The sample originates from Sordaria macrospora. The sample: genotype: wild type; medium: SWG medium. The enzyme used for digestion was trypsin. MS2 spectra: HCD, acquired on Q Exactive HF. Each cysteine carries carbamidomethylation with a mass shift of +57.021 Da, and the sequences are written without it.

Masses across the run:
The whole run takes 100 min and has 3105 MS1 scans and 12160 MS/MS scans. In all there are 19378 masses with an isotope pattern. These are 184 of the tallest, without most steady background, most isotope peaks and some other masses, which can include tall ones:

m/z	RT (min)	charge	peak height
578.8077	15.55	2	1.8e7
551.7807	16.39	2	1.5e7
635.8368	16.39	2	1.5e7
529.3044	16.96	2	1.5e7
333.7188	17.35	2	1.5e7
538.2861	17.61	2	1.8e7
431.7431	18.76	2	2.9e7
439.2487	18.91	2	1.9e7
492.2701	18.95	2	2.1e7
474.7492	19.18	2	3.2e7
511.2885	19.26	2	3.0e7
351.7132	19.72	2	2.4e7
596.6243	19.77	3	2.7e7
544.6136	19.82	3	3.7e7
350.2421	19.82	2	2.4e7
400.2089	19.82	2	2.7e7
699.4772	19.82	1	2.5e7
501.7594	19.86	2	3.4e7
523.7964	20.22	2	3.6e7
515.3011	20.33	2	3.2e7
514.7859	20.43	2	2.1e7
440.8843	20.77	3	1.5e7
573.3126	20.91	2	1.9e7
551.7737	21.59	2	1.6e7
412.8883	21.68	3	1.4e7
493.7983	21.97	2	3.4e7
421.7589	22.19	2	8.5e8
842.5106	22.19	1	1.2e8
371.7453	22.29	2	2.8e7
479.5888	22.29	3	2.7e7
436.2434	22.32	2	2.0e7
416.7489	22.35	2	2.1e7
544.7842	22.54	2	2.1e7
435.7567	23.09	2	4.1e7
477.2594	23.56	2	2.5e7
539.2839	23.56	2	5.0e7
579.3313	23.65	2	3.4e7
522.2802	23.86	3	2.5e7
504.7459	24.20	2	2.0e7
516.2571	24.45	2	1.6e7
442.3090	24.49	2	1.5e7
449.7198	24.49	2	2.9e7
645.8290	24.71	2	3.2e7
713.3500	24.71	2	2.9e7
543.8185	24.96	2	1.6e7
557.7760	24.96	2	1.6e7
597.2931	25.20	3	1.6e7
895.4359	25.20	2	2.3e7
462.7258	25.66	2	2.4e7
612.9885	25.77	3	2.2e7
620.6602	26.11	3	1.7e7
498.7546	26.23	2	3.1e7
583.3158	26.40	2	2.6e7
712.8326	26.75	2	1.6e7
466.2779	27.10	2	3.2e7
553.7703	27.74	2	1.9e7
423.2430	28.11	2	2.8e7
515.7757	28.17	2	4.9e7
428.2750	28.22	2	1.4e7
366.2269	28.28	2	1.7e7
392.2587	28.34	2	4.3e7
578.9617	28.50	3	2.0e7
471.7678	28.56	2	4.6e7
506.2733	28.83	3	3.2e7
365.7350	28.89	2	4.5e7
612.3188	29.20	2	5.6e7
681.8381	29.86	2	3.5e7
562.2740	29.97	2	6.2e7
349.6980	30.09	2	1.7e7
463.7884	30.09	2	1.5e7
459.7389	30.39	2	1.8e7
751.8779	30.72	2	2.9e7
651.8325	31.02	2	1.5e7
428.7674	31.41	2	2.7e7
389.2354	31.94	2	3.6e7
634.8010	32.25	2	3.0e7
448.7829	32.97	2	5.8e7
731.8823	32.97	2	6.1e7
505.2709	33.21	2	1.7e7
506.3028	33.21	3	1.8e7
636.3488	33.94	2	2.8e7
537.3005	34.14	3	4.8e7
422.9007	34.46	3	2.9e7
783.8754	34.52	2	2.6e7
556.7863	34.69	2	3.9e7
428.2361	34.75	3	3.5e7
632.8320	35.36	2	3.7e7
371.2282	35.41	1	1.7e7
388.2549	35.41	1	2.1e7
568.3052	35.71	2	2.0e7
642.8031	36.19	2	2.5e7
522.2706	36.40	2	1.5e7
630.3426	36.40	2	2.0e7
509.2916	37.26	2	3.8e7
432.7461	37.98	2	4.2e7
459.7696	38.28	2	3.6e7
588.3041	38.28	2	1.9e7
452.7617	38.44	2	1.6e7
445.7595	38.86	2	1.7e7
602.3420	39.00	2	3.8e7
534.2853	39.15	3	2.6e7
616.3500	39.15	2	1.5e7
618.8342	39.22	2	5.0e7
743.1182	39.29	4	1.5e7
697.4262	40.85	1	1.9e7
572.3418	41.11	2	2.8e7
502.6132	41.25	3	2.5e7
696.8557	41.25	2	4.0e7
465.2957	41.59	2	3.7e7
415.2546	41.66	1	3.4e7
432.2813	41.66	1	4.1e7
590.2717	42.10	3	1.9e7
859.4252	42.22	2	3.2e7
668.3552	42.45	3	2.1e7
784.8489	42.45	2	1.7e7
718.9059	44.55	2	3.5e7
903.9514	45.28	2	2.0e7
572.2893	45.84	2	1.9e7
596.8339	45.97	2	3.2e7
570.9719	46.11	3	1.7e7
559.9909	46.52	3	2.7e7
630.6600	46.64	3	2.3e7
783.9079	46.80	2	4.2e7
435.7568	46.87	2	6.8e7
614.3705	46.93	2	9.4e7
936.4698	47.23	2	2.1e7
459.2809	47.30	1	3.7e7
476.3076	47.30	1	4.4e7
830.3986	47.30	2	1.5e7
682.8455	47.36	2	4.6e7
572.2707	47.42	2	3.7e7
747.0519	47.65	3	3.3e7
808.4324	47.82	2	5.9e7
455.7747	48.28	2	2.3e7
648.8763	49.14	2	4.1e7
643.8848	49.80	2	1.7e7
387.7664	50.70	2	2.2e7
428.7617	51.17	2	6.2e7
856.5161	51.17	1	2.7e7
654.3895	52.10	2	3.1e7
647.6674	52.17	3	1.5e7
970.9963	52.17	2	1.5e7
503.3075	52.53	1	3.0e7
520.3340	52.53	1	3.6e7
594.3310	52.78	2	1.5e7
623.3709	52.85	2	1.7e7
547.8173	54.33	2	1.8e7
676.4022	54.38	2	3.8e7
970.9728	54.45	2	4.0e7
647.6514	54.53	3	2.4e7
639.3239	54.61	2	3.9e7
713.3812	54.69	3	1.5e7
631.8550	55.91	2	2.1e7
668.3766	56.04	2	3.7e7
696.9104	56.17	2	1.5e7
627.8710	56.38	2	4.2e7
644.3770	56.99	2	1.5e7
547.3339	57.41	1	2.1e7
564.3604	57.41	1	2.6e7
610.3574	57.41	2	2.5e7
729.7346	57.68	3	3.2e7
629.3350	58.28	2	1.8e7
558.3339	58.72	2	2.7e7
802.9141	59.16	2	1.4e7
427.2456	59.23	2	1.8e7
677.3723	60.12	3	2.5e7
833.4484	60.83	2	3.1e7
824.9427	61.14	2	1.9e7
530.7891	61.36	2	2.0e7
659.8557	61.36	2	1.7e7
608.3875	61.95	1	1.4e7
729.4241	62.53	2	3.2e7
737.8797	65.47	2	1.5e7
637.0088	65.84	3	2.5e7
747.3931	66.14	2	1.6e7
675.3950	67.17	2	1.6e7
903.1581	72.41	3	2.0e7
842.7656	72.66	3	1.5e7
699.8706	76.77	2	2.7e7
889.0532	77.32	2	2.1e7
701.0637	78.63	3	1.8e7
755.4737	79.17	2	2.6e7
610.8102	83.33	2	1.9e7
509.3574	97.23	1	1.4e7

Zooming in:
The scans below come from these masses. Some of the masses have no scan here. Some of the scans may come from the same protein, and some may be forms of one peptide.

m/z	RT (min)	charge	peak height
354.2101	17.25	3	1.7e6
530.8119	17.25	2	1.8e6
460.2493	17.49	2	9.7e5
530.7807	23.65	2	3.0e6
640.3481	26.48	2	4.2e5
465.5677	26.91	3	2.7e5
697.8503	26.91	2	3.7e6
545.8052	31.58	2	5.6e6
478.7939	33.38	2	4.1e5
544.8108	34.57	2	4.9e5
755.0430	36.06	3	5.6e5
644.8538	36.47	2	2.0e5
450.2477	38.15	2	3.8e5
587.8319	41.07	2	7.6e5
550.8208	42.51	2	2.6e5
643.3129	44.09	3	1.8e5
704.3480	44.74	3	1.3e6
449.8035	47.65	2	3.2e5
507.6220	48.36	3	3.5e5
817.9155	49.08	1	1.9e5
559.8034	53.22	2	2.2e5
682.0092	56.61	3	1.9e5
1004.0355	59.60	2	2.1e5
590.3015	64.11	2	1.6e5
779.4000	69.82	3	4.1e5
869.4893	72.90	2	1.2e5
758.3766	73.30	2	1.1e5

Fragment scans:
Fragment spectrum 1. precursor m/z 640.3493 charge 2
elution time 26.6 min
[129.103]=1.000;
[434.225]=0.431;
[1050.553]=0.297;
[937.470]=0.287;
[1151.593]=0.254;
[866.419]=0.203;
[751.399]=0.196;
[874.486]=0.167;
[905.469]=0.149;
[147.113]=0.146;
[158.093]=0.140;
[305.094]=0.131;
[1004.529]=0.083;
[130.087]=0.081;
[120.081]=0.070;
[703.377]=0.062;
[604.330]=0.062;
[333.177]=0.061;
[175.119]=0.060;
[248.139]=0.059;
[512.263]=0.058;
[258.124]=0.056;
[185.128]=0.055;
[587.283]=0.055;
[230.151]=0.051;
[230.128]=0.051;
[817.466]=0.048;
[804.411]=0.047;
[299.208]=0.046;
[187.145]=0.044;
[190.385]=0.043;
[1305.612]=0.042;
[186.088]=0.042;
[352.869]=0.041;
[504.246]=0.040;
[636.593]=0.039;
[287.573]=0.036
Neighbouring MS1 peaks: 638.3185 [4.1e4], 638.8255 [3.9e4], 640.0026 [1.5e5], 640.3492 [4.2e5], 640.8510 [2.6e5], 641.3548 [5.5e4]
Peak annotations:
* 147.113 = y1+ +K
* 333.177 = y3+ +GE
* 434.225 = y4+ +T
* 604.330 = y6+ +GI
* 751.399 = y7+ +F
* 866.419 = y8+ +D
* 937.470 = y9+ +A
* 1050.553 = y10+ +L
* 1151.593 = y11+ +T
* 230.151 = b2+ +KT
* 1004.529 = b10+
* 129.103 = y1-H2O+
* 130.087 = y1-NH3+
* 185.128 = int(LA)
* 120.081 = F immonium
Ranking:
  KTLADFGITGEK: 0.99

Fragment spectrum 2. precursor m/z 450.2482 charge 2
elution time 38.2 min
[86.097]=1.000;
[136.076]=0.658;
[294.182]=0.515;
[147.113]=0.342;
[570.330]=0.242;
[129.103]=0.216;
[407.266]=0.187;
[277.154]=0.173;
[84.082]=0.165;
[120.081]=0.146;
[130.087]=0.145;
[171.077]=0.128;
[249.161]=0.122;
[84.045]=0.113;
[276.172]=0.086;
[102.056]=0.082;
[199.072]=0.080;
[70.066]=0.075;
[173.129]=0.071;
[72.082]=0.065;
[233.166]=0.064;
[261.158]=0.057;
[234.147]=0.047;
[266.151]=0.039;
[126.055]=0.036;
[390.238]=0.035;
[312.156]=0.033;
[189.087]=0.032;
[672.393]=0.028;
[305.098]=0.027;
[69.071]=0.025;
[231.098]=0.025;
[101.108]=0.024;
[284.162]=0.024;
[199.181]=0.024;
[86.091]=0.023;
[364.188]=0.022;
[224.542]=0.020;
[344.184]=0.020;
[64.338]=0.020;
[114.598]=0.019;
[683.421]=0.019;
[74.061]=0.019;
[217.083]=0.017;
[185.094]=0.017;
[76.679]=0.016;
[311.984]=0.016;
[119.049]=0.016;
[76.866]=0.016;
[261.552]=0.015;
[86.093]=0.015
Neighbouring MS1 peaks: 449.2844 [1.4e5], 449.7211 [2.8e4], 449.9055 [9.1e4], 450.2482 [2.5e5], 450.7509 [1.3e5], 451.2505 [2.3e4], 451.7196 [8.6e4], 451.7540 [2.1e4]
Peak annotations:
* 147.113 = y1+ +K
* 294.182 = y2+ +F
* 407.266 = y3+ +L
* 570.330 = y4+ +Y
* 683.421 = y5+ +I
* 217.083 = b2+ +ES
* 129.103 = y1-H2O+
* 130.087 = y1-NH3+
* 276.172 = y2-H2O+
* 277.154 = y2-NH3+
* 390.238 = y3-NH3+
* 199.072 = b2-H2O+
* 312.156 = b3-H2O+
* 102.056 = a1+
* 189.087 = a2+
* 233.166 = int(LF-CO)
* 261.158 = int(LF)
* 364.188 = int(SIY)
* 84.045 = E-H2O immonium
* 84.082 = K-NH3 immonium
* 86.097 = L/I immonium
* 101.108 = K immonium
* 120.081 = F immonium
* 136.076 = Y immonium
Ranking:
  ESIYLFK: 0.99

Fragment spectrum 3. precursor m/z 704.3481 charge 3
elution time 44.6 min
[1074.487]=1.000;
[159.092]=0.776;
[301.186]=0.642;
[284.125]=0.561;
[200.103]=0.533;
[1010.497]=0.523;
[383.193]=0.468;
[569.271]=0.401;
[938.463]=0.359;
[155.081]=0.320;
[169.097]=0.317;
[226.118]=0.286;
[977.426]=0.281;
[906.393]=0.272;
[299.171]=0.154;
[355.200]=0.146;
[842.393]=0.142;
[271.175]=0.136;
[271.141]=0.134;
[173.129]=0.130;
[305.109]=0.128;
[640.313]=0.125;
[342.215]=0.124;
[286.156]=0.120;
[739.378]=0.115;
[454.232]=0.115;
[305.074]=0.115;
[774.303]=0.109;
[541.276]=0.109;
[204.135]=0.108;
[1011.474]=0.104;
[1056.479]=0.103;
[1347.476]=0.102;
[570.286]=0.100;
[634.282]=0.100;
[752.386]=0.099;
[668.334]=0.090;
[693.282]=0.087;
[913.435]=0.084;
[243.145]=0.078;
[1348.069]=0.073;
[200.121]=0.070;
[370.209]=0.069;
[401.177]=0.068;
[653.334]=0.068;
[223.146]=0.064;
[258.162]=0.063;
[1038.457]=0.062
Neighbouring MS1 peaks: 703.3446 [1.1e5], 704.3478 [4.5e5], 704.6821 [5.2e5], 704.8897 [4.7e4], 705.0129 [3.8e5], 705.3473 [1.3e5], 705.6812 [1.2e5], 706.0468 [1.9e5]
Peak annotations:
* 204.135 = y2+ +GK
* 301.186 = y3+ +P
* 634.282 = y6+ +GM(ox)E
* 906.393 = y9+ +GNT
* 977.426 = y10+ +A
* 1074.487 = y11+ +P
* 200.103 = b3+ +AGA
* 299.171 = b4+ +V
* 370.209 = b5+ +A
* 653.334 = b8+ +PAD
* 752.386 = b9+ +V
* 938.463 = b10+ +W
* 570.286 = y6-CH4SO+
* 842.393 = y9-CH4SO+
* 913.435 = y10-CH4SO+
* 1056.479 = y11-H2O+
* 1011.474 = y21-H2O++
* 271.175 = a4+
* 342.215 = a5+
* 155.081 = int(PG)
* 169.097 = int(AP)
* 226.118 = int(PAG)
* 258.162 = int(VW-CO)
* 284.125 = int(PAD)
* 286.156 = int(VW)
* 383.193 = int(PADV)
* 569.271 = int(PADVW)
* 668.334 = int(PADVWV)
* 159.092 = W immonium
Ranking:
  AGAVAPADVWVPAGNTGM(ox)EPGK: 0.99

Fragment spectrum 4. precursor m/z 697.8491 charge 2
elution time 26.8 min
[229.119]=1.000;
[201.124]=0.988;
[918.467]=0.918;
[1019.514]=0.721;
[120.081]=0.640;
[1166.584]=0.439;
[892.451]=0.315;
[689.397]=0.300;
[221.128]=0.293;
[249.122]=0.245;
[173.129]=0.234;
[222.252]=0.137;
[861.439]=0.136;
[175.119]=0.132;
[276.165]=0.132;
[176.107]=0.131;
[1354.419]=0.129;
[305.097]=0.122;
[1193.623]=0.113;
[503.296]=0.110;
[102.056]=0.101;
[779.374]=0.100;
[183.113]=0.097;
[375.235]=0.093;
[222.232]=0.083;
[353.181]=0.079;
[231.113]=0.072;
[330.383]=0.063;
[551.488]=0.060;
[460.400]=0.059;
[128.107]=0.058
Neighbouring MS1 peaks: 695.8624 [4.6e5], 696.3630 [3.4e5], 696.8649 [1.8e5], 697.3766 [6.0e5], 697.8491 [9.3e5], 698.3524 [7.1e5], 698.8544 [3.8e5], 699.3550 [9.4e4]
Peak annotations:
* 175.119 = y1+ +R
* 276.165 = y2+ +T
* 375.235 = y3+ +V
* 503.296 = y4+ +Q
* 689.397 = y6+ +SV
* 861.439 = y8+ +GD
* 918.467 = y9+ +G
* 1019.514 = y10+ +T
* 1166.584 = y11+ +F
* 229.119 = b2+ +VE
* 201.124 = a2+
* 221.128 = int(FT-CO)
* 231.113 = int(FT-H2O)
* 249.122 = int(FT)
* 102.056 = E immonium
* 120.081 = F immonium
Ranking:
  VEFTGGDSVQVTR: 0.99

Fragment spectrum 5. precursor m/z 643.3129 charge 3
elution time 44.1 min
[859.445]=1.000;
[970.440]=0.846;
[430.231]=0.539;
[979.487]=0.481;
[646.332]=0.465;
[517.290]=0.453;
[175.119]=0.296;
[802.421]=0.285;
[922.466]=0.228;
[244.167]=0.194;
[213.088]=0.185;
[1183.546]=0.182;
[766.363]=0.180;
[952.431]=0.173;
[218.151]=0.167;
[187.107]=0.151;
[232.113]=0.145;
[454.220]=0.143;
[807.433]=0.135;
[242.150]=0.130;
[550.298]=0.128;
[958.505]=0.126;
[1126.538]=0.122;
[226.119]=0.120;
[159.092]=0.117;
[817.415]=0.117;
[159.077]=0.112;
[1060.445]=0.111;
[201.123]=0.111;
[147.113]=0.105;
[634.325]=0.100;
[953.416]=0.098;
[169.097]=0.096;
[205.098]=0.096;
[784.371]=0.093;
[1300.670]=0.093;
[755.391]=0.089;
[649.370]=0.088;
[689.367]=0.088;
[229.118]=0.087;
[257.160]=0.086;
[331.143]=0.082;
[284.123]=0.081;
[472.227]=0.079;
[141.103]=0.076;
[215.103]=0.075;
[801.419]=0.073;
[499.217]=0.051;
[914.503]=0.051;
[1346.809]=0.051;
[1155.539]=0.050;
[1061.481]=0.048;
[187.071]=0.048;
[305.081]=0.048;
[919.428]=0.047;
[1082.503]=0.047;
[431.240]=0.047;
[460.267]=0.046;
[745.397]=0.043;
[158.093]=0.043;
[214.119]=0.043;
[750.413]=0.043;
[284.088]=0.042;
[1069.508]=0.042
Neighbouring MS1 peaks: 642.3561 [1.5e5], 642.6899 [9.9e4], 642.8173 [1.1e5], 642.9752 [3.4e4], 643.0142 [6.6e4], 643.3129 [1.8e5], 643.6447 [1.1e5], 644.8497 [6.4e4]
Peak annotations:
* 147.113 = y1+ +K
* 218.151 = y2+ +A
* 430.231 = y4+ +PD
* 755.391 = y7+ +IPD
* 187.071 = b2+ +EG
* 1060.445 = b10+
* 201.123 = y2-NH3+
* 284.088 = b3-H2O+
* 1155.539 = b11-H2O+
* 159.077 = a2+
Ranking:
  EGDAKPDEFAIIPDPDAK: 0.90
Probable second peptide in the scan: EWRPTNADVGGVEGWVR, charge 3, m/z 643.32; its peaks: y1+ 175.119, y3+ 460.267, b3+ 472.227, y4+ 517.290, y5+ 646.332, y6+ 745.397, b6+ 784.371, y7+ 802.421, y8+ 859.445, y9+ 958.505, b8+ 970.440, b9+ 1069.508, b11+ 1183.546

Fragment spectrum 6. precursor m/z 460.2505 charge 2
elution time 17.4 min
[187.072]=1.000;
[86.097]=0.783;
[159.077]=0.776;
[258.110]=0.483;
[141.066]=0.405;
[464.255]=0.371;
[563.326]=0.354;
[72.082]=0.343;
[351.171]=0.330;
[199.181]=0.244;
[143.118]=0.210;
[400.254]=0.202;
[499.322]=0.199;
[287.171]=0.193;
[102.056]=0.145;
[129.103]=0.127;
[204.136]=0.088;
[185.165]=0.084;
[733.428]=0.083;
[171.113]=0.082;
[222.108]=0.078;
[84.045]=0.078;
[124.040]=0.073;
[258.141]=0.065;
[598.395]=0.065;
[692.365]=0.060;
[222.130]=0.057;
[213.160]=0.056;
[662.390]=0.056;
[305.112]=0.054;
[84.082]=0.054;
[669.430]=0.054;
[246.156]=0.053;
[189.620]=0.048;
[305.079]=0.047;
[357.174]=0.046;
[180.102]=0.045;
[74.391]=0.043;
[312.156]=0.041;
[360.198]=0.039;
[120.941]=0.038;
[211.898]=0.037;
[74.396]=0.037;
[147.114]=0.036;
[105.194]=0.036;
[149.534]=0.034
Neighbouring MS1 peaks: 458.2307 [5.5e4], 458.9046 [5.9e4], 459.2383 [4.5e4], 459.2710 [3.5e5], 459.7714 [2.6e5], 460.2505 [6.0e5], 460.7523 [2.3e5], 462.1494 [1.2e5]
Peak annotations:
* 147.114 = y1+ +K
* 204.136 = y2+ +G
* 351.171 = y3+ +M(ox)
* 464.255 = y4+ +L
* 563.326 = y5+ +V
* 662.390 = y6+ +V
* 733.428 = y7+ +A
* 187.072 = b2+ +GE
* 258.110 = b3+ +A
* 357.174 = b4+ +V
* 129.103 = y1-H2O+
* 287.171 = y3-CH4SO+
* 400.254 = y4-CH4SO+
* 499.322 = y5-CH4SO+
* 598.395 = y6-CH4SO+
* 669.430 = y7-CH4SO+
* 159.077 = a2+
* 143.118 = int(AV-CO)
* 171.113 = int(AV)
* 185.165 = int(VL-CO)
* 213.160 = int(VL)
* 360.198 = int(VLM(ox))
* 72.082 = V immonium
* 84.045 = E-H2O immonium
* 84.082 = K-NH3 immonium
* 86.097 = L/I immonium
* 102.056 = E immonium
Ranking:
  GEAVVLM(ox)GK: 0.99

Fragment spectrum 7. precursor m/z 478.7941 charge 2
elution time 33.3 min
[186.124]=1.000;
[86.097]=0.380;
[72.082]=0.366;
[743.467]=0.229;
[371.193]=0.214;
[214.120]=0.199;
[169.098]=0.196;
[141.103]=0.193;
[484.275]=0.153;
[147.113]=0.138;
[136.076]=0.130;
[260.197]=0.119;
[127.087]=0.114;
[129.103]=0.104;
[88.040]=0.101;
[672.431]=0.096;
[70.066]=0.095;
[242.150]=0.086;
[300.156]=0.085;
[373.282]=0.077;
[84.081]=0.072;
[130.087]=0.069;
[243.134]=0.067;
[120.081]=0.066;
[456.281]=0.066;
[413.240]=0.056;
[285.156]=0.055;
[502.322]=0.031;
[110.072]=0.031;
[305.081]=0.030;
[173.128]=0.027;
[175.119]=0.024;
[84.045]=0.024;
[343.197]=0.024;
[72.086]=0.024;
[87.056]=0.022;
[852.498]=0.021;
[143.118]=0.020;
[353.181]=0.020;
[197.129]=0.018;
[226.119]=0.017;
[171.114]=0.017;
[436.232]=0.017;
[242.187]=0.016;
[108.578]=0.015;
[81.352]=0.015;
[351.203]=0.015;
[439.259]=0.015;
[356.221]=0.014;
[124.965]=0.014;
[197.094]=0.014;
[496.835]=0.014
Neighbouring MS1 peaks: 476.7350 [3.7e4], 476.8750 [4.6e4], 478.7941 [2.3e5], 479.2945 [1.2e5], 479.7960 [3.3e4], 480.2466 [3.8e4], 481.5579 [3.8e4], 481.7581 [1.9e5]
Peak annotations:
* 147.113 = y1+ +K
* 260.197 = y2+ +I
* 373.282 = y3+ +I
* 502.322 = y4+ +E
* 672.431 = y6+ +GI
* 743.467 = y7+ +A
* 214.120 = b2+ +NV
* 285.156 = b3+ +A
* 129.103 = y1-H2O+
* 130.087 = y1-NH3+
* 242.187 = y2-H2O+
* 197.094 = b2-NH3+
* 87.056 = a1+
* 186.124 = a2+
* 143.118 = int(VA-CO)
* 171.114 = int(VA)
* 242.150 = int(AGI)
* 243.134 = int(IE)
* 300.156 = int(GIE)
* 356.221 = int(IEI)
* 371.193 = int(AGIE)
* 413.240 = int(GIEI)
* 72.082 = V immonium
* 84.045 = E-H2O immonium
* 84.081 = K-NH3 immonium
* 86.097 = L/I immonium
Ranking:
  NVAGIEIIK: 0.99

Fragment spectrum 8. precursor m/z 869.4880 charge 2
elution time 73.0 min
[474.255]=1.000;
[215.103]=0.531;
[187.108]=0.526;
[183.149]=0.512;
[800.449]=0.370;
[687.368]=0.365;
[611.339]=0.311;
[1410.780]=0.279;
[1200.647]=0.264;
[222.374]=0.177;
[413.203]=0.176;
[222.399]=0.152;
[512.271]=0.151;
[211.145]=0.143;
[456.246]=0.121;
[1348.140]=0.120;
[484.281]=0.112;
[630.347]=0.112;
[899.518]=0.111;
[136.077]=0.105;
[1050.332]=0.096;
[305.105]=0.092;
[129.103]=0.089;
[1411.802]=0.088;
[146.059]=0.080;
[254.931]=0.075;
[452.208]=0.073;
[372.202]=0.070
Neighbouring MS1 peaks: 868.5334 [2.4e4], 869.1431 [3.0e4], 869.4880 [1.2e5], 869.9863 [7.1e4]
Peak annotations:
* 474.255 = y4+
* 630.347 = y6+ +GV
* 687.368 = y7+ +G
* 800.449 = y8+ +I
* 899.518 = y9+ +V
* 1200.647 = y12+ +SDV
* 1410.780 = y14+ +PL
* 215.103 = b2+ +DV
* 129.103 = y1-H2O+
* 456.246 = y4-H2O+
* 187.108 = a2+
* 183.149 = int(LP-CO)
* 211.145 = int(LP)
* 413.203 = int(PLSD)
* 512.271 = int(PLSDV)
* 611.339 = int(PLSDVV)
Ranking:
  DVLPLSDVVIGGVPTEK: 0.99

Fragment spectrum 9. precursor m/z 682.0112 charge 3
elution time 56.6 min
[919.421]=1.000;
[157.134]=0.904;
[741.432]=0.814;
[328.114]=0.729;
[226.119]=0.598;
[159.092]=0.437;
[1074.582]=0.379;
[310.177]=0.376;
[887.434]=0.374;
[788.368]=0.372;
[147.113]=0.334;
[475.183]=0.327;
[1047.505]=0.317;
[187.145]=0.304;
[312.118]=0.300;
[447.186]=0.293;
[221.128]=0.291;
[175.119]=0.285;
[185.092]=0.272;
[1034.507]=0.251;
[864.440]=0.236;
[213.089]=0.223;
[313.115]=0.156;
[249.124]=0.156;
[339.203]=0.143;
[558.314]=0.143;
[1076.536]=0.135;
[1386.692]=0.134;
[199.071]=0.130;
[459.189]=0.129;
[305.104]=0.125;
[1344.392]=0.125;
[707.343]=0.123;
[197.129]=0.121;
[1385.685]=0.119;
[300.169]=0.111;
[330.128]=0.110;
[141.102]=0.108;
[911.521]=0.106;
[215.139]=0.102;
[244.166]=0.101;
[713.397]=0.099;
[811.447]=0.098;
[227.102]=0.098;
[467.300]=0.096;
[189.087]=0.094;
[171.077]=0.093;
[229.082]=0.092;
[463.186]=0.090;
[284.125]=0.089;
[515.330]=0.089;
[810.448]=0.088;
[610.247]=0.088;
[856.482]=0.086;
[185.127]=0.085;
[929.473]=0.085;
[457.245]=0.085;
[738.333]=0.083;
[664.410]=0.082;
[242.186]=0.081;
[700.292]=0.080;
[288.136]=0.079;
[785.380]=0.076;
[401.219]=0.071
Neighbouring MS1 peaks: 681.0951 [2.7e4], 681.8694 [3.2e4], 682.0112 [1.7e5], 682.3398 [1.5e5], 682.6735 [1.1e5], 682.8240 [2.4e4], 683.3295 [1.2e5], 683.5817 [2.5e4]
Peak annotations:
* 147.113 = y1+ +K
* 310.177 = y2+ +Y
* 457.245 = y3+ +F
* 707.343 = y5+ +SY
* 919.421 = y7+ +PD
* 1047.505 = y8+ +K
* 185.127 = b2+ +AI
* 785.380 = b14-H2O++
* 157.134 = a2+
* 328.114 = int(PDD)
* 339.203 = int(PQL)
* 463.186 = int(PDSY)
* 467.300 = int(PQLK)
* 475.183 = int(PDDF)
* 610.247 = int(PDSYF)
* 700.292 = int(PDDFPQ)
Ranking:
  AIPDDFPQLKPDSYFYK: 0.99

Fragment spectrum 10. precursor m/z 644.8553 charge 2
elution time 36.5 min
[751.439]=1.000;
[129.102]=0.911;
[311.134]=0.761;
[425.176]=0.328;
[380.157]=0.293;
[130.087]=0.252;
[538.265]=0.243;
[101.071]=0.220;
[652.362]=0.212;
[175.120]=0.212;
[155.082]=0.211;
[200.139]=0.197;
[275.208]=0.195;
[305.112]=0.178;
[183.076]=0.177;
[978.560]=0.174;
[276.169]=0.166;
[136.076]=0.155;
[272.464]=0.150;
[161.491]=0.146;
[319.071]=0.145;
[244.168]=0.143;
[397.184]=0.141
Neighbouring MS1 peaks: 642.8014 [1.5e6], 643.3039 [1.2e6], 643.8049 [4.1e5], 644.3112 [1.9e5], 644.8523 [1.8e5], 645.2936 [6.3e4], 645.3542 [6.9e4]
Peak annotations:
* 275.208 = y2+ +KK
* 652.362 = y5+ +ETF
* 751.439 = y6+ +V
* 978.560 = y8+ +NI
* 183.076 = b2+ +(pyro)-QA
* 311.134 = b3+ +Q
* 425.176 = b4+ +N
* 538.265 = b5+ +I
* 129.102 = y1-H2O+
* 130.087 = y1-NH3+
* 155.082 = a2+
* 397.184 = a4+
* 276.169 = int(FK)
* 101.071 = Q immonium
Ranking:
  (pyro)-QAQNIVETFKK: 0.90

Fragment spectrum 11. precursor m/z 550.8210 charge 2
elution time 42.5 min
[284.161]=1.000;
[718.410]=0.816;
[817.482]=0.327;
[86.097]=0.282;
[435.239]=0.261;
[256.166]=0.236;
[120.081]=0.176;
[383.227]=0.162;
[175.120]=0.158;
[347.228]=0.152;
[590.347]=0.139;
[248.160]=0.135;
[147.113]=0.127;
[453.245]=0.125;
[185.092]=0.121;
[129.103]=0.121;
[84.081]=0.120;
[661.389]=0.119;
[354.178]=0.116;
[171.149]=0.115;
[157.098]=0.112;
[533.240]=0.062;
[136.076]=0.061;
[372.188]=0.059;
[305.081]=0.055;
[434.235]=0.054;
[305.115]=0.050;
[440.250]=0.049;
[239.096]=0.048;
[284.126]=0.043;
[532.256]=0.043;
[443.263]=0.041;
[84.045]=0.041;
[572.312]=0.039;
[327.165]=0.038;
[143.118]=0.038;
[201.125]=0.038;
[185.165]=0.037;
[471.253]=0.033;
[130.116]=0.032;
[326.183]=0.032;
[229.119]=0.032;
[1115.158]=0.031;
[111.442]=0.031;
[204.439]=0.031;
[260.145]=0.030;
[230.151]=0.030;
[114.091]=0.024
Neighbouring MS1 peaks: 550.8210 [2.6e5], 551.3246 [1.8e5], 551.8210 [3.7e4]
Peak annotations:
* 147.113 = y1+ +K
* 248.160 = y2+ +T
* 347.228 = y3+ +V
* 590.347 = y6+ +GSV
* 661.389 = y7+ +A
* 718.410 = y8+ +G
* 817.482 = y9+ +V
* 185.092 = b2+ +(fo)-GV
* 284.161 = b3+ +V
* 383.227 = b4+ +V
* 440.250 = b5+ +G
* 129.103 = y1-H2O+
* 230.151 = y2-H2O+
* 157.098 = a2+
* 256.166 = a3+
* 201.125 = int(VT)
* 84.081 = K-NH3 immonium
Ranking:
  (fo)-GVVVGAGSVVTK: 0.90

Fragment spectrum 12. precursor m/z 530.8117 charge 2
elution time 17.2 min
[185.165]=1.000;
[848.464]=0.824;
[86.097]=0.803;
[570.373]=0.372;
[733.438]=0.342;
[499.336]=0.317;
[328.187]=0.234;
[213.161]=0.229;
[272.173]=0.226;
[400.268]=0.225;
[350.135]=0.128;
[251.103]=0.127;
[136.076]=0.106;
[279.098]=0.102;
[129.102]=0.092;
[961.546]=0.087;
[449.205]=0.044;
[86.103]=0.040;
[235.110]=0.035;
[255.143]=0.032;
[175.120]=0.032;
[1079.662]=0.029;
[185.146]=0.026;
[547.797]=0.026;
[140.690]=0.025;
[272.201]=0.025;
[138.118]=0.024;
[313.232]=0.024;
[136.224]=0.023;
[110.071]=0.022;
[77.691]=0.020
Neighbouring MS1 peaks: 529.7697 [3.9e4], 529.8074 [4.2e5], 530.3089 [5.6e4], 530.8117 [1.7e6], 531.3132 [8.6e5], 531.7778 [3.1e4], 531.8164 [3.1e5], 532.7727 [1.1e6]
Peak annotations:
* 175.120 = y1+ +R
* 272.173 = y2+ +P
* 400.268 = y3+ +K
* 499.336 = y4+ +V
* 570.373 = y5+ +A
* 733.438 = y6+ +Y
* 848.464 = y7+ +D
* 961.546 = y8+ +I
* 213.161 = b2+ +VI
* 328.187 = b3+ +D
* 255.143 = y2-NH3+
* 185.165 = a2+
* 235.110 = int(YA)
* 251.103 = int(DY-CO)
* 279.098 = int(DY)
* 350.135 = int(DYA)
* 449.205 = int(DYAV)
* 86.097 = L/I immonium
* 136.076 = Y immonium
Ranking:
  VIDYAVKPR: 0.99

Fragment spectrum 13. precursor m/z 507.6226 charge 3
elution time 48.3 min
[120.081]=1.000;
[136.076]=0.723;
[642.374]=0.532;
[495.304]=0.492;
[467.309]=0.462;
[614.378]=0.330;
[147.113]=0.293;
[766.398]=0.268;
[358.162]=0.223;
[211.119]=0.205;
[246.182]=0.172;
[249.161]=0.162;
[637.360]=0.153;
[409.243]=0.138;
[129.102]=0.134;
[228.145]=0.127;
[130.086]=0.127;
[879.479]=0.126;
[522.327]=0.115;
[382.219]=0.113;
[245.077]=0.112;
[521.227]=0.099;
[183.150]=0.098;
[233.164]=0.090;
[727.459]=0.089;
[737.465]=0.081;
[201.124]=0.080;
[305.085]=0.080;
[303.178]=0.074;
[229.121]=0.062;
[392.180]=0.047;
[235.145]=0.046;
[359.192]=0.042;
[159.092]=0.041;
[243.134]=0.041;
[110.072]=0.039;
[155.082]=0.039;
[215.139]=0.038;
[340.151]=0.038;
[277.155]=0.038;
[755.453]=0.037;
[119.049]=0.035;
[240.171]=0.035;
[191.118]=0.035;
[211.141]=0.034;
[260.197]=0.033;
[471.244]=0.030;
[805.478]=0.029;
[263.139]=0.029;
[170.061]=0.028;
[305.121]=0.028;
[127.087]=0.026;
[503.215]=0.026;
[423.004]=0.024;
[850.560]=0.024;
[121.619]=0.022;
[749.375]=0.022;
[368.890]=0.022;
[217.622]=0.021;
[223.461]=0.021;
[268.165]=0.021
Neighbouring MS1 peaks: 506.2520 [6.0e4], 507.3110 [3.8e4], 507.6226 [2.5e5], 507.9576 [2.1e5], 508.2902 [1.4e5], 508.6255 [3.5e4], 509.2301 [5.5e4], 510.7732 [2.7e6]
Peak annotations:
* 147.113 = y1+ +K
* 246.182 = y2+ +V
* 409.243 = y3+ +Y
* 522.327 = y4+ +L
* 637.360 = y5+ +D
* 766.398 = y6+ +E
* 879.479 = y7+ +L
* 228.145 = b2+ +AR
* 382.219 = b4+ +PG
* 495.304 = b5+ +I
* 642.374 = b6+ +F
* 755.453 = b7+ +L
* 129.102 = y1-H2O+
* 130.086 = y1-NH3+
* 749.375 = y6-NH3+
* 211.119 = b2-NH3+
* 467.309 = a5+
* 614.378 = a6+
* 727.459 = a7+
* 127.087 = int(PG-CO)
* 155.082 = int(PG)
* 215.139 = int(LE-CO)
* 235.145 = int(YV-CO)
* 243.134 = int(LE)
* 245.077 = int(ED)
* 249.161 = int(LY-CO)
* 263.139 = int(YV)
* 268.165 = int(PGI)
* 277.155 = int(LY)
* 340.151 = int(LED-H2O)
* 358.162 = int(LED)
* 392.180 = int(DLY)
* 471.244 = int(LEDL)
* 521.227 = int(EDLY)
* 120.081 = F immonium
* 136.076 = Y immonium
Ranking:
  ARPGIFLEDLYVK: 0.99

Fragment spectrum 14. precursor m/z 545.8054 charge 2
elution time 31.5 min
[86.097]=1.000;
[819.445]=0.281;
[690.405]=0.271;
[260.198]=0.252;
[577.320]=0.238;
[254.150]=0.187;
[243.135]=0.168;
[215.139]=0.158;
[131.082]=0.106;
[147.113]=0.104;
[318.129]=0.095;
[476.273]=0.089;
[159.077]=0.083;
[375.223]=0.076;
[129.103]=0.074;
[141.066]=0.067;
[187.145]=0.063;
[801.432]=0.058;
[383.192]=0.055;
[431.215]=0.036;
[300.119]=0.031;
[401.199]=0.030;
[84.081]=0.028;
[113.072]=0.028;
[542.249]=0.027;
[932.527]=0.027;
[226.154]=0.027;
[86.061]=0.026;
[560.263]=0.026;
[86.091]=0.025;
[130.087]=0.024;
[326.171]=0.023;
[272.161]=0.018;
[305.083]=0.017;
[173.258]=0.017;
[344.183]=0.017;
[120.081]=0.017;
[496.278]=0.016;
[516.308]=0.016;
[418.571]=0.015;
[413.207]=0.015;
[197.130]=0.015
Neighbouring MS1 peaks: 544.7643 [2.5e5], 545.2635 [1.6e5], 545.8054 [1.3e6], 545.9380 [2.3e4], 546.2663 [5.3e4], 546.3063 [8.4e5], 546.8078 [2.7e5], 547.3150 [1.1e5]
Peak annotations:
* 147.113 = y1+ +K
* 260.198 = y2+ +L
* 375.223 = y3+ +D
* 476.273 = y4+ +T
* 577.320 = y5+ +T
* 690.405 = y6+ +I
* 819.445 = y7+ +E
* 932.527 = y8+ +I
* 159.077 = b2+ +GT
* 272.161 = b3+ +I
* 401.199 = b4+ +E
* 129.103 = y1-H2O+
* 130.087 = y1-NH3+
* 801.432 = y7-H2O+
* 141.066 = b2-H2O+
* 254.150 = b3-H2O+
* 383.192 = b4-H2O+
* 496.278 = b5-H2O+
* 131.082 = a2+
* 187.145 = int(TI-CO)
* 197.130 = int(TI-H2O)
* 215.139 = int(TI)
* 243.135 = int(IE)
* 300.119 = int(TTD-H2O)
* 318.129 = int(TTD)
* 326.171 = int(TIE-H2O)
* 344.183 = int(TIE)
* 431.215 = int(ITTD)
* 84.081 = K-NH3 immonium
* 86.097 = L/I immonium
Ranking:
  GTIEITTDLK: 0.99

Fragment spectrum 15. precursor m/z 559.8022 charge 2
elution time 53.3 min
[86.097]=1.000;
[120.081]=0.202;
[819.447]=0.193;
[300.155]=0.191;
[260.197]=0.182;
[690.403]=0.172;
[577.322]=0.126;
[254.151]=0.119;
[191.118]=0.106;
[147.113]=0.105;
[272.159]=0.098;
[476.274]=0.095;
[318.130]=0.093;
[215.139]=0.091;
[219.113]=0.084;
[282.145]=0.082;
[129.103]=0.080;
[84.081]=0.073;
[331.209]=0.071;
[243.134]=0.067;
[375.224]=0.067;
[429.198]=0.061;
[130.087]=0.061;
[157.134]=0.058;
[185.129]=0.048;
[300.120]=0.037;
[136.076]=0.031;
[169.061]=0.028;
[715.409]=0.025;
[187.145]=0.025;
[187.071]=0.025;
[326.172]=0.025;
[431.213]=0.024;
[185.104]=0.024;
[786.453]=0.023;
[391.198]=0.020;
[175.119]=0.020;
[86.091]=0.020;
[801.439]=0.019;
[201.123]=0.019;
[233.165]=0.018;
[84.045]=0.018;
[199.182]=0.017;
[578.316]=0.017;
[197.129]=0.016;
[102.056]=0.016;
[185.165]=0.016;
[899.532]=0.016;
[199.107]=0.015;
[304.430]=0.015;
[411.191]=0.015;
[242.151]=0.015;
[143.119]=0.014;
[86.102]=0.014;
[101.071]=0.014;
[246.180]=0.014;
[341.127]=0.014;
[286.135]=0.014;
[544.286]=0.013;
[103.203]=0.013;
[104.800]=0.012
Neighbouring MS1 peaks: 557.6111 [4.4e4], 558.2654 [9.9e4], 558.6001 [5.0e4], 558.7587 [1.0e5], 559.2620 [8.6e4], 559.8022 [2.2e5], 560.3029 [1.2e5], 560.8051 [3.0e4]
Relative to scan 14, this peptide measures about 27.99 Da heavier. The peaks in common include scan 14's y1+, y2+, y3+, y4+, y5+, y6+ and y7+. Shifted by that mass: that scan's b2+ to 187.071, b3+ to 300.155, b4+ to 429.198.
Peak annotations:
* 147.113 = y1+ +K
* 260.197 = y2+ +L
* 375.224 = y3+ +D
* 476.274 = y4+ +T
* 577.322 = y5+ +T
* 690.403 = y6+ +I
* 819.447 = y7+ +E
* 187.071 = b2+ +(fo)-GT
* 300.155 = b3+ +I
* 429.198 = b4+ +E
* 129.103 = y1-H2O+
* 130.087 = y1-NH3+
* 801.439 = y7-H2O+
* 169.061 = b2-H2O+
* 282.145 = b3-H2O+
* 411.191 = b4-H2O+
* 272.159 = a3+
* 187.145 = int(TI-CO)
* 197.129 = int(TI-H2O)
* 215.139 = int(TI)
* 243.134 = int(IE)
* 300.120 = int(TTD-H2O)
* 318.130 = int(TTD)
* 431.213 = int(ITTD)
* 84.045 = E-H2O immonium
* 84.081 = K-NH3 immonium
* 86.097 = L/I immonium
* 102.056 = E immonium
Ranking:
  (fo)-GTIEITTDLK: 0.80
  GT(fo)IEITTDLK: 0.05

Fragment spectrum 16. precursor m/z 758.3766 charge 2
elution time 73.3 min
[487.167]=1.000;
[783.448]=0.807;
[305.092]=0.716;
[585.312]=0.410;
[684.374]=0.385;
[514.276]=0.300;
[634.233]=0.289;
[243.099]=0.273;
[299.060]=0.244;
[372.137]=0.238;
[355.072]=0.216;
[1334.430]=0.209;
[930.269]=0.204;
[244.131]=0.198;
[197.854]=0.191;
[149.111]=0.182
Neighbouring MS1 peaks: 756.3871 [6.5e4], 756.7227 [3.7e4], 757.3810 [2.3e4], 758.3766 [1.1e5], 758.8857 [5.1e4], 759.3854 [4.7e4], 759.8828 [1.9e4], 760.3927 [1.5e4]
Peak annotations:
* 514.276 = y5+
* 585.312 = y6+ +A
* 684.374 = y7+ +V
* 783.448 = y8+ +V
* 243.099 = b2+ +(fo)-DV
* 372.137 = b3+ +E
* 487.167 = b4+ +D
* 634.233 = b5+ +F
Ranking:
  (fo)-DVEDFVVVAGNPAR: 0.90

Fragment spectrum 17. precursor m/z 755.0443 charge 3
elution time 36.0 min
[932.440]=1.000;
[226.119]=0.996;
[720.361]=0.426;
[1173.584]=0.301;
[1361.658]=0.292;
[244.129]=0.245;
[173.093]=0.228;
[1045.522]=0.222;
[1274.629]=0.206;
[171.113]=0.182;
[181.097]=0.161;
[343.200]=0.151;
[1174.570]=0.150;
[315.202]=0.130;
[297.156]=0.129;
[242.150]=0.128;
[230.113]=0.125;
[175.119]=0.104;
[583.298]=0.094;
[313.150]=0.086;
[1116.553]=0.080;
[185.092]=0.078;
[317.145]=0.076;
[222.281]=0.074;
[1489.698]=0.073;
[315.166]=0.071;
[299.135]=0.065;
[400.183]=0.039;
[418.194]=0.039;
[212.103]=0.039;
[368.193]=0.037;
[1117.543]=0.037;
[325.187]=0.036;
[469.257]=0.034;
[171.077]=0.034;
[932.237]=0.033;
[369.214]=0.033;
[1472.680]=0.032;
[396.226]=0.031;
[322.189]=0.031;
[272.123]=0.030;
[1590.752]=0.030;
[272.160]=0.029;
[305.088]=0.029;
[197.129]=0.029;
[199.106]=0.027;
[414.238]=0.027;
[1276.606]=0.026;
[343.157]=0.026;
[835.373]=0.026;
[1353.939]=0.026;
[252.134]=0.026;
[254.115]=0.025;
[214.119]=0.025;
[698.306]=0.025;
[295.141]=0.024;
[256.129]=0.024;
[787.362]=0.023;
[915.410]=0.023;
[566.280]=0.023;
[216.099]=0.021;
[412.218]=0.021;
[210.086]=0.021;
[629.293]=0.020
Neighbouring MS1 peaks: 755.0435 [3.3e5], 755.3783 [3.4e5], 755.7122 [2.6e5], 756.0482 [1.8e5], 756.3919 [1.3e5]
Peak annotations:
* 175.119 = y1+ +R
* 322.189 = y2+ +F
* 469.257 = y3+ +F
* 583.298 = y4+ +N
* 720.361 = y5+ +H
* 835.373 = y6+ +D
* 418.194 = y6++
* 932.440 = y7+ +P
* 1045.522 = y8+ +L
* 1116.553 = y9+ +A
* 1173.584 = y10+ +G
* 1274.629 = y11+ +T
* 1361.658 = y12+ +S
* 1489.698 = y13+ +Q
* 1590.752 = y14+ +T
* 173.093 = b2+ +AT
* 244.129 = b3+ +A
* 343.200 = b4+ +V
* 414.238 = b5+ +A
* 566.280 = y4-NH3+
* 915.410 = y7-NH3+
* 1472.680 = y13-NH3+
* 787.362 = y14-NH3++
* 226.119 = b3-H2O+
* 325.187 = b4-H2O+
* 396.226 = b5-H2O+
* 315.202 = a4+
* 171.113 = int(AV)
* 212.103 = int(TQ-H2O)
* 216.099 = int(QS)
* 230.113 = int(TQ)
* 242.150 = int(AVA)
* 272.160 = int(TAV)
* 299.135 = int(TQS-H2O)
* 317.145 = int(TQS)
Ranking:
  ATAVAASTTQSTGALPDHNFFR: 0.99

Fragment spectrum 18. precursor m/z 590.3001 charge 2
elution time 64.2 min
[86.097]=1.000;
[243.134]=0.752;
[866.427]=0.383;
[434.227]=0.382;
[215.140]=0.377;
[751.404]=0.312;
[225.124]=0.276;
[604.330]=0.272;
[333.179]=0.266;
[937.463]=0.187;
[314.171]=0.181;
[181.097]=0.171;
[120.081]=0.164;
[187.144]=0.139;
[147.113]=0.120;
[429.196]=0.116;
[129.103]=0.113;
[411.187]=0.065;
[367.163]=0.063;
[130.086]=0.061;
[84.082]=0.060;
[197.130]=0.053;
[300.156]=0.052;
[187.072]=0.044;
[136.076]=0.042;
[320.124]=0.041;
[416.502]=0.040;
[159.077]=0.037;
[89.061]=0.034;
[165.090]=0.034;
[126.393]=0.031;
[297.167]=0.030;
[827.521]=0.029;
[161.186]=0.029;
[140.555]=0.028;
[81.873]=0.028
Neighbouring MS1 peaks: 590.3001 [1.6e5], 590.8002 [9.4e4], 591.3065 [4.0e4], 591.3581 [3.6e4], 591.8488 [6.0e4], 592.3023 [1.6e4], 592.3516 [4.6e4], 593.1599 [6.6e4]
Against scan 1, the neutral mass is about 100.10 Da lighter. The peaks in common include scan 1's y1+, y3+, y4+, y6+, y7+, y8+ and y9+.
Peak annotations:
* 147.113 = y1+ +K
* 333.179 = y3+ +GE
* 434.227 = y4+ +T
* 604.330 = y6+ +GI
* 751.404 = y7+ +F
* 866.427 = y8+ +D
* 937.463 = y9+ +A
* 243.134 = b2+ +(fo)-TL
* 314.171 = b3+ +A
* 429.196 = b4+ +D
* 129.103 = y1-H2O+
* 130.086 = y1-NH3+
* 225.124 = b2-H2O+
* 411.187 = b4-H2O+
* 215.140 = a2+
* 159.077 = int(TG)
* 187.072 = int(AD)
* 300.156 = int(LAD)
* 320.124 = int(DFG)
* 84.082 = K-NH3 immonium
* 86.097 = L/I immonium
* 120.081 = F immonium
Ranking:
  (fo)-TLADFGITGEK: 0.85

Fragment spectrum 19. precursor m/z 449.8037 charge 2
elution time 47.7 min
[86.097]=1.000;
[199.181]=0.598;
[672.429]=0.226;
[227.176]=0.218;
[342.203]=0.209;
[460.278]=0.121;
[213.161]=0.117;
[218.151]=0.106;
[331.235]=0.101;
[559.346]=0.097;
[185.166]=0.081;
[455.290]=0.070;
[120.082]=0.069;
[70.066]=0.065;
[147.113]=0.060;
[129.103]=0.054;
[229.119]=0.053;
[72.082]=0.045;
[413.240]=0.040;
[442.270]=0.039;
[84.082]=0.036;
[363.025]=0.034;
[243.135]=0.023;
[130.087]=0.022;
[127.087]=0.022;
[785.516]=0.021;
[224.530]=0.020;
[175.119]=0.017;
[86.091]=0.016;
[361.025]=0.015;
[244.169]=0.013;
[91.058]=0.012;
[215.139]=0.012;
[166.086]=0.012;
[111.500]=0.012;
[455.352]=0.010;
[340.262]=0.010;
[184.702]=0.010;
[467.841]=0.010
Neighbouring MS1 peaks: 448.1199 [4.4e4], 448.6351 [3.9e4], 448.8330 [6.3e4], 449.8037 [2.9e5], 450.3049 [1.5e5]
Peak annotations:
* 147.113 = y1+ +K
* 218.151 = y2+ +A
* 331.235 = y3+ +L
* 460.278 = y4+ +E
* 559.346 = y5+ +V
* 672.429 = y6+ +L
* 785.516 = y7+ +L
* 227.176 = b2+ +LL
* 340.262 = b3+ +L
* 129.103 = y1-H2O+
* 130.087 = y1-NH3+
* 442.270 = y4-H2O+
* 199.181 = a2+
* 185.166 = int(LV-CO)
* 213.161 = int(LV)
* 215.139 = int(EL-CO)
* 229.119 = int(VE)
* 243.135 = int(EL)
* 342.203 = int(LVE)
* 413.240 = int(VELA)
* 455.290 = int(LLVE)
* 72.082 = V immonium
* 84.082 = K-NH3 immonium
* 86.097 = L/I immonium
Ranking:
  LLLVELAK: 0.99

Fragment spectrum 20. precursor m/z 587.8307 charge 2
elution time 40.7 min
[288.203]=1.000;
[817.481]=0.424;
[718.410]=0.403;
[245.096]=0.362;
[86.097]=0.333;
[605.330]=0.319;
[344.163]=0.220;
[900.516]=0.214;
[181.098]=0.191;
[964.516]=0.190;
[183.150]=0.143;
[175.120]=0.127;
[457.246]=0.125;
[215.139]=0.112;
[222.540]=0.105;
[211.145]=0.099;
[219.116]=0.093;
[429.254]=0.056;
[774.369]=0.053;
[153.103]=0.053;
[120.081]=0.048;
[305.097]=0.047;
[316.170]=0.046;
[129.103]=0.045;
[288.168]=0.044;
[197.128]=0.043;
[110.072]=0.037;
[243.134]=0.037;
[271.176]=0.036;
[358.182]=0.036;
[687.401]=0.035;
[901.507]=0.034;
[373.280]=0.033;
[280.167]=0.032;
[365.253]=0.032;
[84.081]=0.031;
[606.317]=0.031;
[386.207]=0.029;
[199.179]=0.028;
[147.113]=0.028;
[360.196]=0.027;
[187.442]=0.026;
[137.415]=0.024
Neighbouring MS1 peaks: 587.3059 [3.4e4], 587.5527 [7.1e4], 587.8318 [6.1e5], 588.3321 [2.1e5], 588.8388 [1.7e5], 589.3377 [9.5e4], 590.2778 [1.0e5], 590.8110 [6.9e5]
Peak annotations:
* 175.120 = y1+ +R
* 288.203 = y2+ +L
* 605.330 = y5+ +TTD
* 718.410 = y6+ +I
* 817.481 = y7+ +V
* 964.516 = y8+ +M(ox)
* 211.145 = b2+ +LP
* 358.182 = b3+ +M(ox)
* 457.246 = b4+ +V
* 271.176 = y2-NH3+
* 386.207 = y3-NH3+
* 900.516 = y8-CH4SO+
* 183.150 = a2+
* 429.254 = a4+
* 197.128 = int(IT-H2O)
* 215.139 = int(IT)
* 245.096 = int(PM(ox))
* 344.163 = int(PM(ox)V)
* 360.196 = int(M(ox)VI)
* 86.097 = L/I immonium
Ranking:
  LPM(ox)VITTDLR: 0.99

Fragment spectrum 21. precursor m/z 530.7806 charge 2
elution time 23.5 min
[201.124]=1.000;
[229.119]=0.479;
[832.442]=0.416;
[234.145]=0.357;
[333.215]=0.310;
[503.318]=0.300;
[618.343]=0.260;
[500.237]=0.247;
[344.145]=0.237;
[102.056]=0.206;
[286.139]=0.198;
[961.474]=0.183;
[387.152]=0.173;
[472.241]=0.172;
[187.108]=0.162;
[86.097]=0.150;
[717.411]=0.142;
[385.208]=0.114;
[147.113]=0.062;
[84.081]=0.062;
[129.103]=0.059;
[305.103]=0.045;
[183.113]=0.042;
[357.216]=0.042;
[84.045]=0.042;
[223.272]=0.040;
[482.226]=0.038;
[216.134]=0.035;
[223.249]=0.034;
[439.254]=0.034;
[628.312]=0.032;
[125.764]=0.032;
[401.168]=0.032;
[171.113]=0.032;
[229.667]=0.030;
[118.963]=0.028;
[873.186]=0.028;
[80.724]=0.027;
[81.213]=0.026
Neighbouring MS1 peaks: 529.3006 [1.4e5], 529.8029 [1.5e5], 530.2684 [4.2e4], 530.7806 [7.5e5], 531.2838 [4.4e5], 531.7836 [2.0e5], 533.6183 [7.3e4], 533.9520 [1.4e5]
Peak annotations:
* 147.113 = y1+ +K
* 234.145 = y2+ +S
* 333.215 = y3+ +V
* 503.318 = y5+ +GL
* 618.343 = y6+ +D
* 717.411 = y7+ +V
* 832.442 = y8+ +D
* 961.474 = y9+ +E
* 229.119 = b2+ +VE
* 344.145 = b3+ +D
* 129.103 = y1-H2O+
* 216.134 = y2-H2O+
* 472.241 = y9-H2O++
* 201.124 = a2+
* 171.113 = int(GL)
* 187.108 = int(VS)
* 286.139 = int(DGL)
* 357.216 = int(GLVS)
* 385.208 = int(VDGL)
* 387.152 = int(DVDG)
* 84.045 = E-H2O immonium
* 84.081 = K-NH3 immonium
* 86.097 = L/I immonium
* 102.056 = E immonium
Ranking:
  VEDVDGLVSK: 0.99

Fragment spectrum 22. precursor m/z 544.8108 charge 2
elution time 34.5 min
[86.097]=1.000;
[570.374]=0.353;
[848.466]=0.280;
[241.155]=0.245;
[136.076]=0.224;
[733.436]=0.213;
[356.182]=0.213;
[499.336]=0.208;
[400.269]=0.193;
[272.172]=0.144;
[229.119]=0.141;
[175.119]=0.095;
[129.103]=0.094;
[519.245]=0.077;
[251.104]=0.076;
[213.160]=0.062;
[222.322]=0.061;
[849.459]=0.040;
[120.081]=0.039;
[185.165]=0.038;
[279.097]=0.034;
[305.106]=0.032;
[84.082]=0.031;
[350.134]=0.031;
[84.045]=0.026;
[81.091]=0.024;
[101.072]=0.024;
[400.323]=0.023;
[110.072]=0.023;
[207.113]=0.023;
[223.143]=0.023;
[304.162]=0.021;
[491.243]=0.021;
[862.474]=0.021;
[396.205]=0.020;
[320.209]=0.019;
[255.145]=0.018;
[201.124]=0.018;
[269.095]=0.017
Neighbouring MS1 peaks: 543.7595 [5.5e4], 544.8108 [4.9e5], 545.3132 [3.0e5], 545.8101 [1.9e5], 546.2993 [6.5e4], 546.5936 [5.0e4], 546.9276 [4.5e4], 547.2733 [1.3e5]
Relative to scan 12, this peptide measures about 28.00 Da heavier. The peaks in common include scan 12's y1+, y2+, y3+, y4+, y5+, y6+ and y7+. Shifted by that mass: that scan's b2+ to 241.155, b3+ to 356.182.
Peak annotations:
* 175.119 = y1+ +R
* 272.172 = y2+ +P
* 400.269 = y3+ +K
* 499.336 = y4+ +V
* 570.374 = y5+ +A
* 733.436 = y6+ +Y
* 848.466 = y7+ +D
* 241.155 = b2+ +(fo)-VI
* 356.182 = b3+ +D
* 519.245 = b4+ +Y
* 255.145 = y2-NH3+
* 223.143 = b2-H2O+
* 213.160 = a2+
* 201.124 = int(ID-CO)
* 229.119 = int(ID)
* 251.104 = int(DY-CO)
* 279.097 = int(DY)
* 350.134 = int(DYA)
* 84.082 = K-NH3 immonium
* 86.097 = L/I immonium
* 136.076 = Y immonium
Ranking:
  (fo)-VIDYAVKPR: 0.90

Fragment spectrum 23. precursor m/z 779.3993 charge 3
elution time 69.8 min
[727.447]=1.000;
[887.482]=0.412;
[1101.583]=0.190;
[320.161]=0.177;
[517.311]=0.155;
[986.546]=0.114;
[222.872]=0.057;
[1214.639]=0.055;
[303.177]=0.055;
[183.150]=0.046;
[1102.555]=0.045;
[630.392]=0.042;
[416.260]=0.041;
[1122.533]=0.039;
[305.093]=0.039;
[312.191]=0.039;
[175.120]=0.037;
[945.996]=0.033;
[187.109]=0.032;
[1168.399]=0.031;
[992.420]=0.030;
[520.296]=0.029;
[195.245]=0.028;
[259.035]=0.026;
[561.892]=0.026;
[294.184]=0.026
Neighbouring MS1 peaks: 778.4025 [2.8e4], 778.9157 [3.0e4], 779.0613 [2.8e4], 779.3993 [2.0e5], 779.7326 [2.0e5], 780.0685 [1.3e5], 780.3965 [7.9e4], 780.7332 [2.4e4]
Peak annotations:
* 175.120 = y1+ +R
* 303.177 = y3+ +GA
* 416.260 = y4+ +I
* 517.311 = y5+ +T
* 630.392 = y6+ +I
* 727.447 = y7+ +P
* 887.482 = y8+ +C
* 986.546 = y9+ +V
* 1101.583 = y10+ +D
* 1214.639 = y11+ +L
* 320.161 = b3+ +GVY
* 1122.533 = b10+
* 992.420 = b9-NH3+
* 294.184 = int(PIT-H2O)
* 312.191 = int(PIT)
Ranking:
  GVYLNSNCTLLDVCPITIGAR: 0.99

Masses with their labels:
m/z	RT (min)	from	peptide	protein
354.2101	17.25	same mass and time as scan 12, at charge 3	VIDYAVKPR	Probable electron transfer flavoprotein subunit beta (A0A8S9A5B2)
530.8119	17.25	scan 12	VIDYAVKPR	Probable electron transfer flavoprotein subunit beta (A0A8S9A5B2)
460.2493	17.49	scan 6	GEAVVLM(ox)GK	60S acidic ribosomal protein P0 (A0A8S8ZQ76)
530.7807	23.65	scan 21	VEDVDGLVSK	Probable electron transfer flavoprotein subunit beta (A0A8S9A5B2)
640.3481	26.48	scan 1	KTLADFGITGEK	Probable electron transfer flavoprotein subunit beta (A0A8S9A5B2)
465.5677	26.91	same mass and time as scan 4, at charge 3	VEFTGGDSVQVTR	Probable electron transfer flavoprotein subunit beta (A0A8S9A5B2)
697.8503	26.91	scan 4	VEFTGGDSVQVTR	Probable electron transfer flavoprotein subunit beta (A0A8S9A5B2)
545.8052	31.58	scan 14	GTIEITTDLK	60S acidic ribosomal protein P0 (A0A8S8ZQ76)
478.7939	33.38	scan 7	NVAGIEIIK	Mitochondrial ribosomal protein (A0A8S8ZRM3)
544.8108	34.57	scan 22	(fo)-VIDYAVKPR	Probable electron transfer flavoprotein subunit beta (A0A8S9A5B2)
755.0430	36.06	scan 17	ATAVAASTTQSTGALPDHNFFR	Mitochondrial ribosomal protein (A0A8S8ZRM3)
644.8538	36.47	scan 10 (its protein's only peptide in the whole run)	(pyro)-QAQNIVETFKK	D-arabinitol 2-dehydrogenase (A0A8S9A5H9) (rests on one peptide)
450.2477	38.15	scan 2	ESIYLFK	Uncharacterized protein (A0A8S8ZX49)
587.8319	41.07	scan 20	LPM(ox)VITTDLR	Probable electron transfer flavoprotein subunit beta (A0A8S9A5B2)
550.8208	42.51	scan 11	(fo)-GVVVGAGSVVTK	Maltose/galactoside acetyltransferase domain-containing protein (A0A8S8ZKL0)
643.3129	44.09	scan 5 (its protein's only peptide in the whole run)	EGDAKPDEFAIIPDPDAK	Uncharacterized protein (A0A8S8ZR78) (rests on one peptide)
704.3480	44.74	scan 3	AGAVAPADVWVPAGNTGM(ox)EPGK	60S acidic ribosomal protein P0 (A0A8S8ZQ76)
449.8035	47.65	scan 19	LLLVELAK	N-acetyltransferase domain-containing protein (A0A8S8ZPX4)
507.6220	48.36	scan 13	ARPGIFLEDLYVK	N-acetyltransferase domain-containing protein (A0A8S8ZPX4)
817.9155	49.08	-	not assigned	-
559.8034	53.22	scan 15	(fo)-GTIEITTDLK (site uncertain)	60S acidic ribosomal protein P0 (A0A8S8ZQ76)
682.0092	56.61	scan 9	AIPDDFPQLKPDSYFYK	Uncharacterized protein (A0A8S8ZX49)
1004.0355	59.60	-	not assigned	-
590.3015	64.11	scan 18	(fo)-TLADFGITGEK	Probable electron transfer flavoprotein subunit beta (A0A8S9A5B2)
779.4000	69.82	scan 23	GVYLNSNCTLLDVCPITIGAR	Maltose/galactoside acetyltransferase domain-containing protein (A0A8S8ZKL0)
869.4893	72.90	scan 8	DVLPLSDVVIGGVPTEK	Methylenetetrahydrofolate dehydrogenase [NAD(+)] (A0A8S9A912)
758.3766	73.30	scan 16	(fo)-DVEDFVVVAGNPAR	Maltose/galactoside acetyltransferase domain-containing protein (A0A8S8ZKL0)

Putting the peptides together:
- Scans 1, 4, 12, 18, 20, 21 and 22: 6 peptides of Probable electron transfer flavoprotein subunit beta (SMACR_04787, A0A8S9A5B2). These scans cover residues 78-86, 218-230, 243-252, 275-286 and 305-314 of its 321 residues.
- Scans 2 and 9: 2 peptides of Uncharacterized protein (SMACR_02575, A0A8S8ZX49). These scans cover residues 102-108 and 199-215 of its 278 residues.
- Scans 3, 6, 14 and 15: 3 peptides of 60S acidic ribosomal protein P0 (SMACR_00356, A0A8S8ZQ76). These scans cover residues 47-55, 111-132 and 148-157 of its 313 residues.
- Scans 7 and 17: 2 peptides of Mitochondrial ribosomal protein (SMACR_02212, A0A8S8ZRM3). These scans cover residues 103-124 and 262-270 of its 333 residues.
- Scans 11, 16 and 23: 3 peptides of Maltose/galactoside acetyltransferase domain-containing protein (SMACR_08658, A0A8S8ZKL0). These scans cover residues 117-137 and 193-218 of its 242 residues.
- Scans 13 and 19: 2 peptides of N-acetyltransferase domain-containing protein (SMACR_07295, A0A8S8ZPX4). These scans cover residues 104-116 and 127-134 of its 190 residues.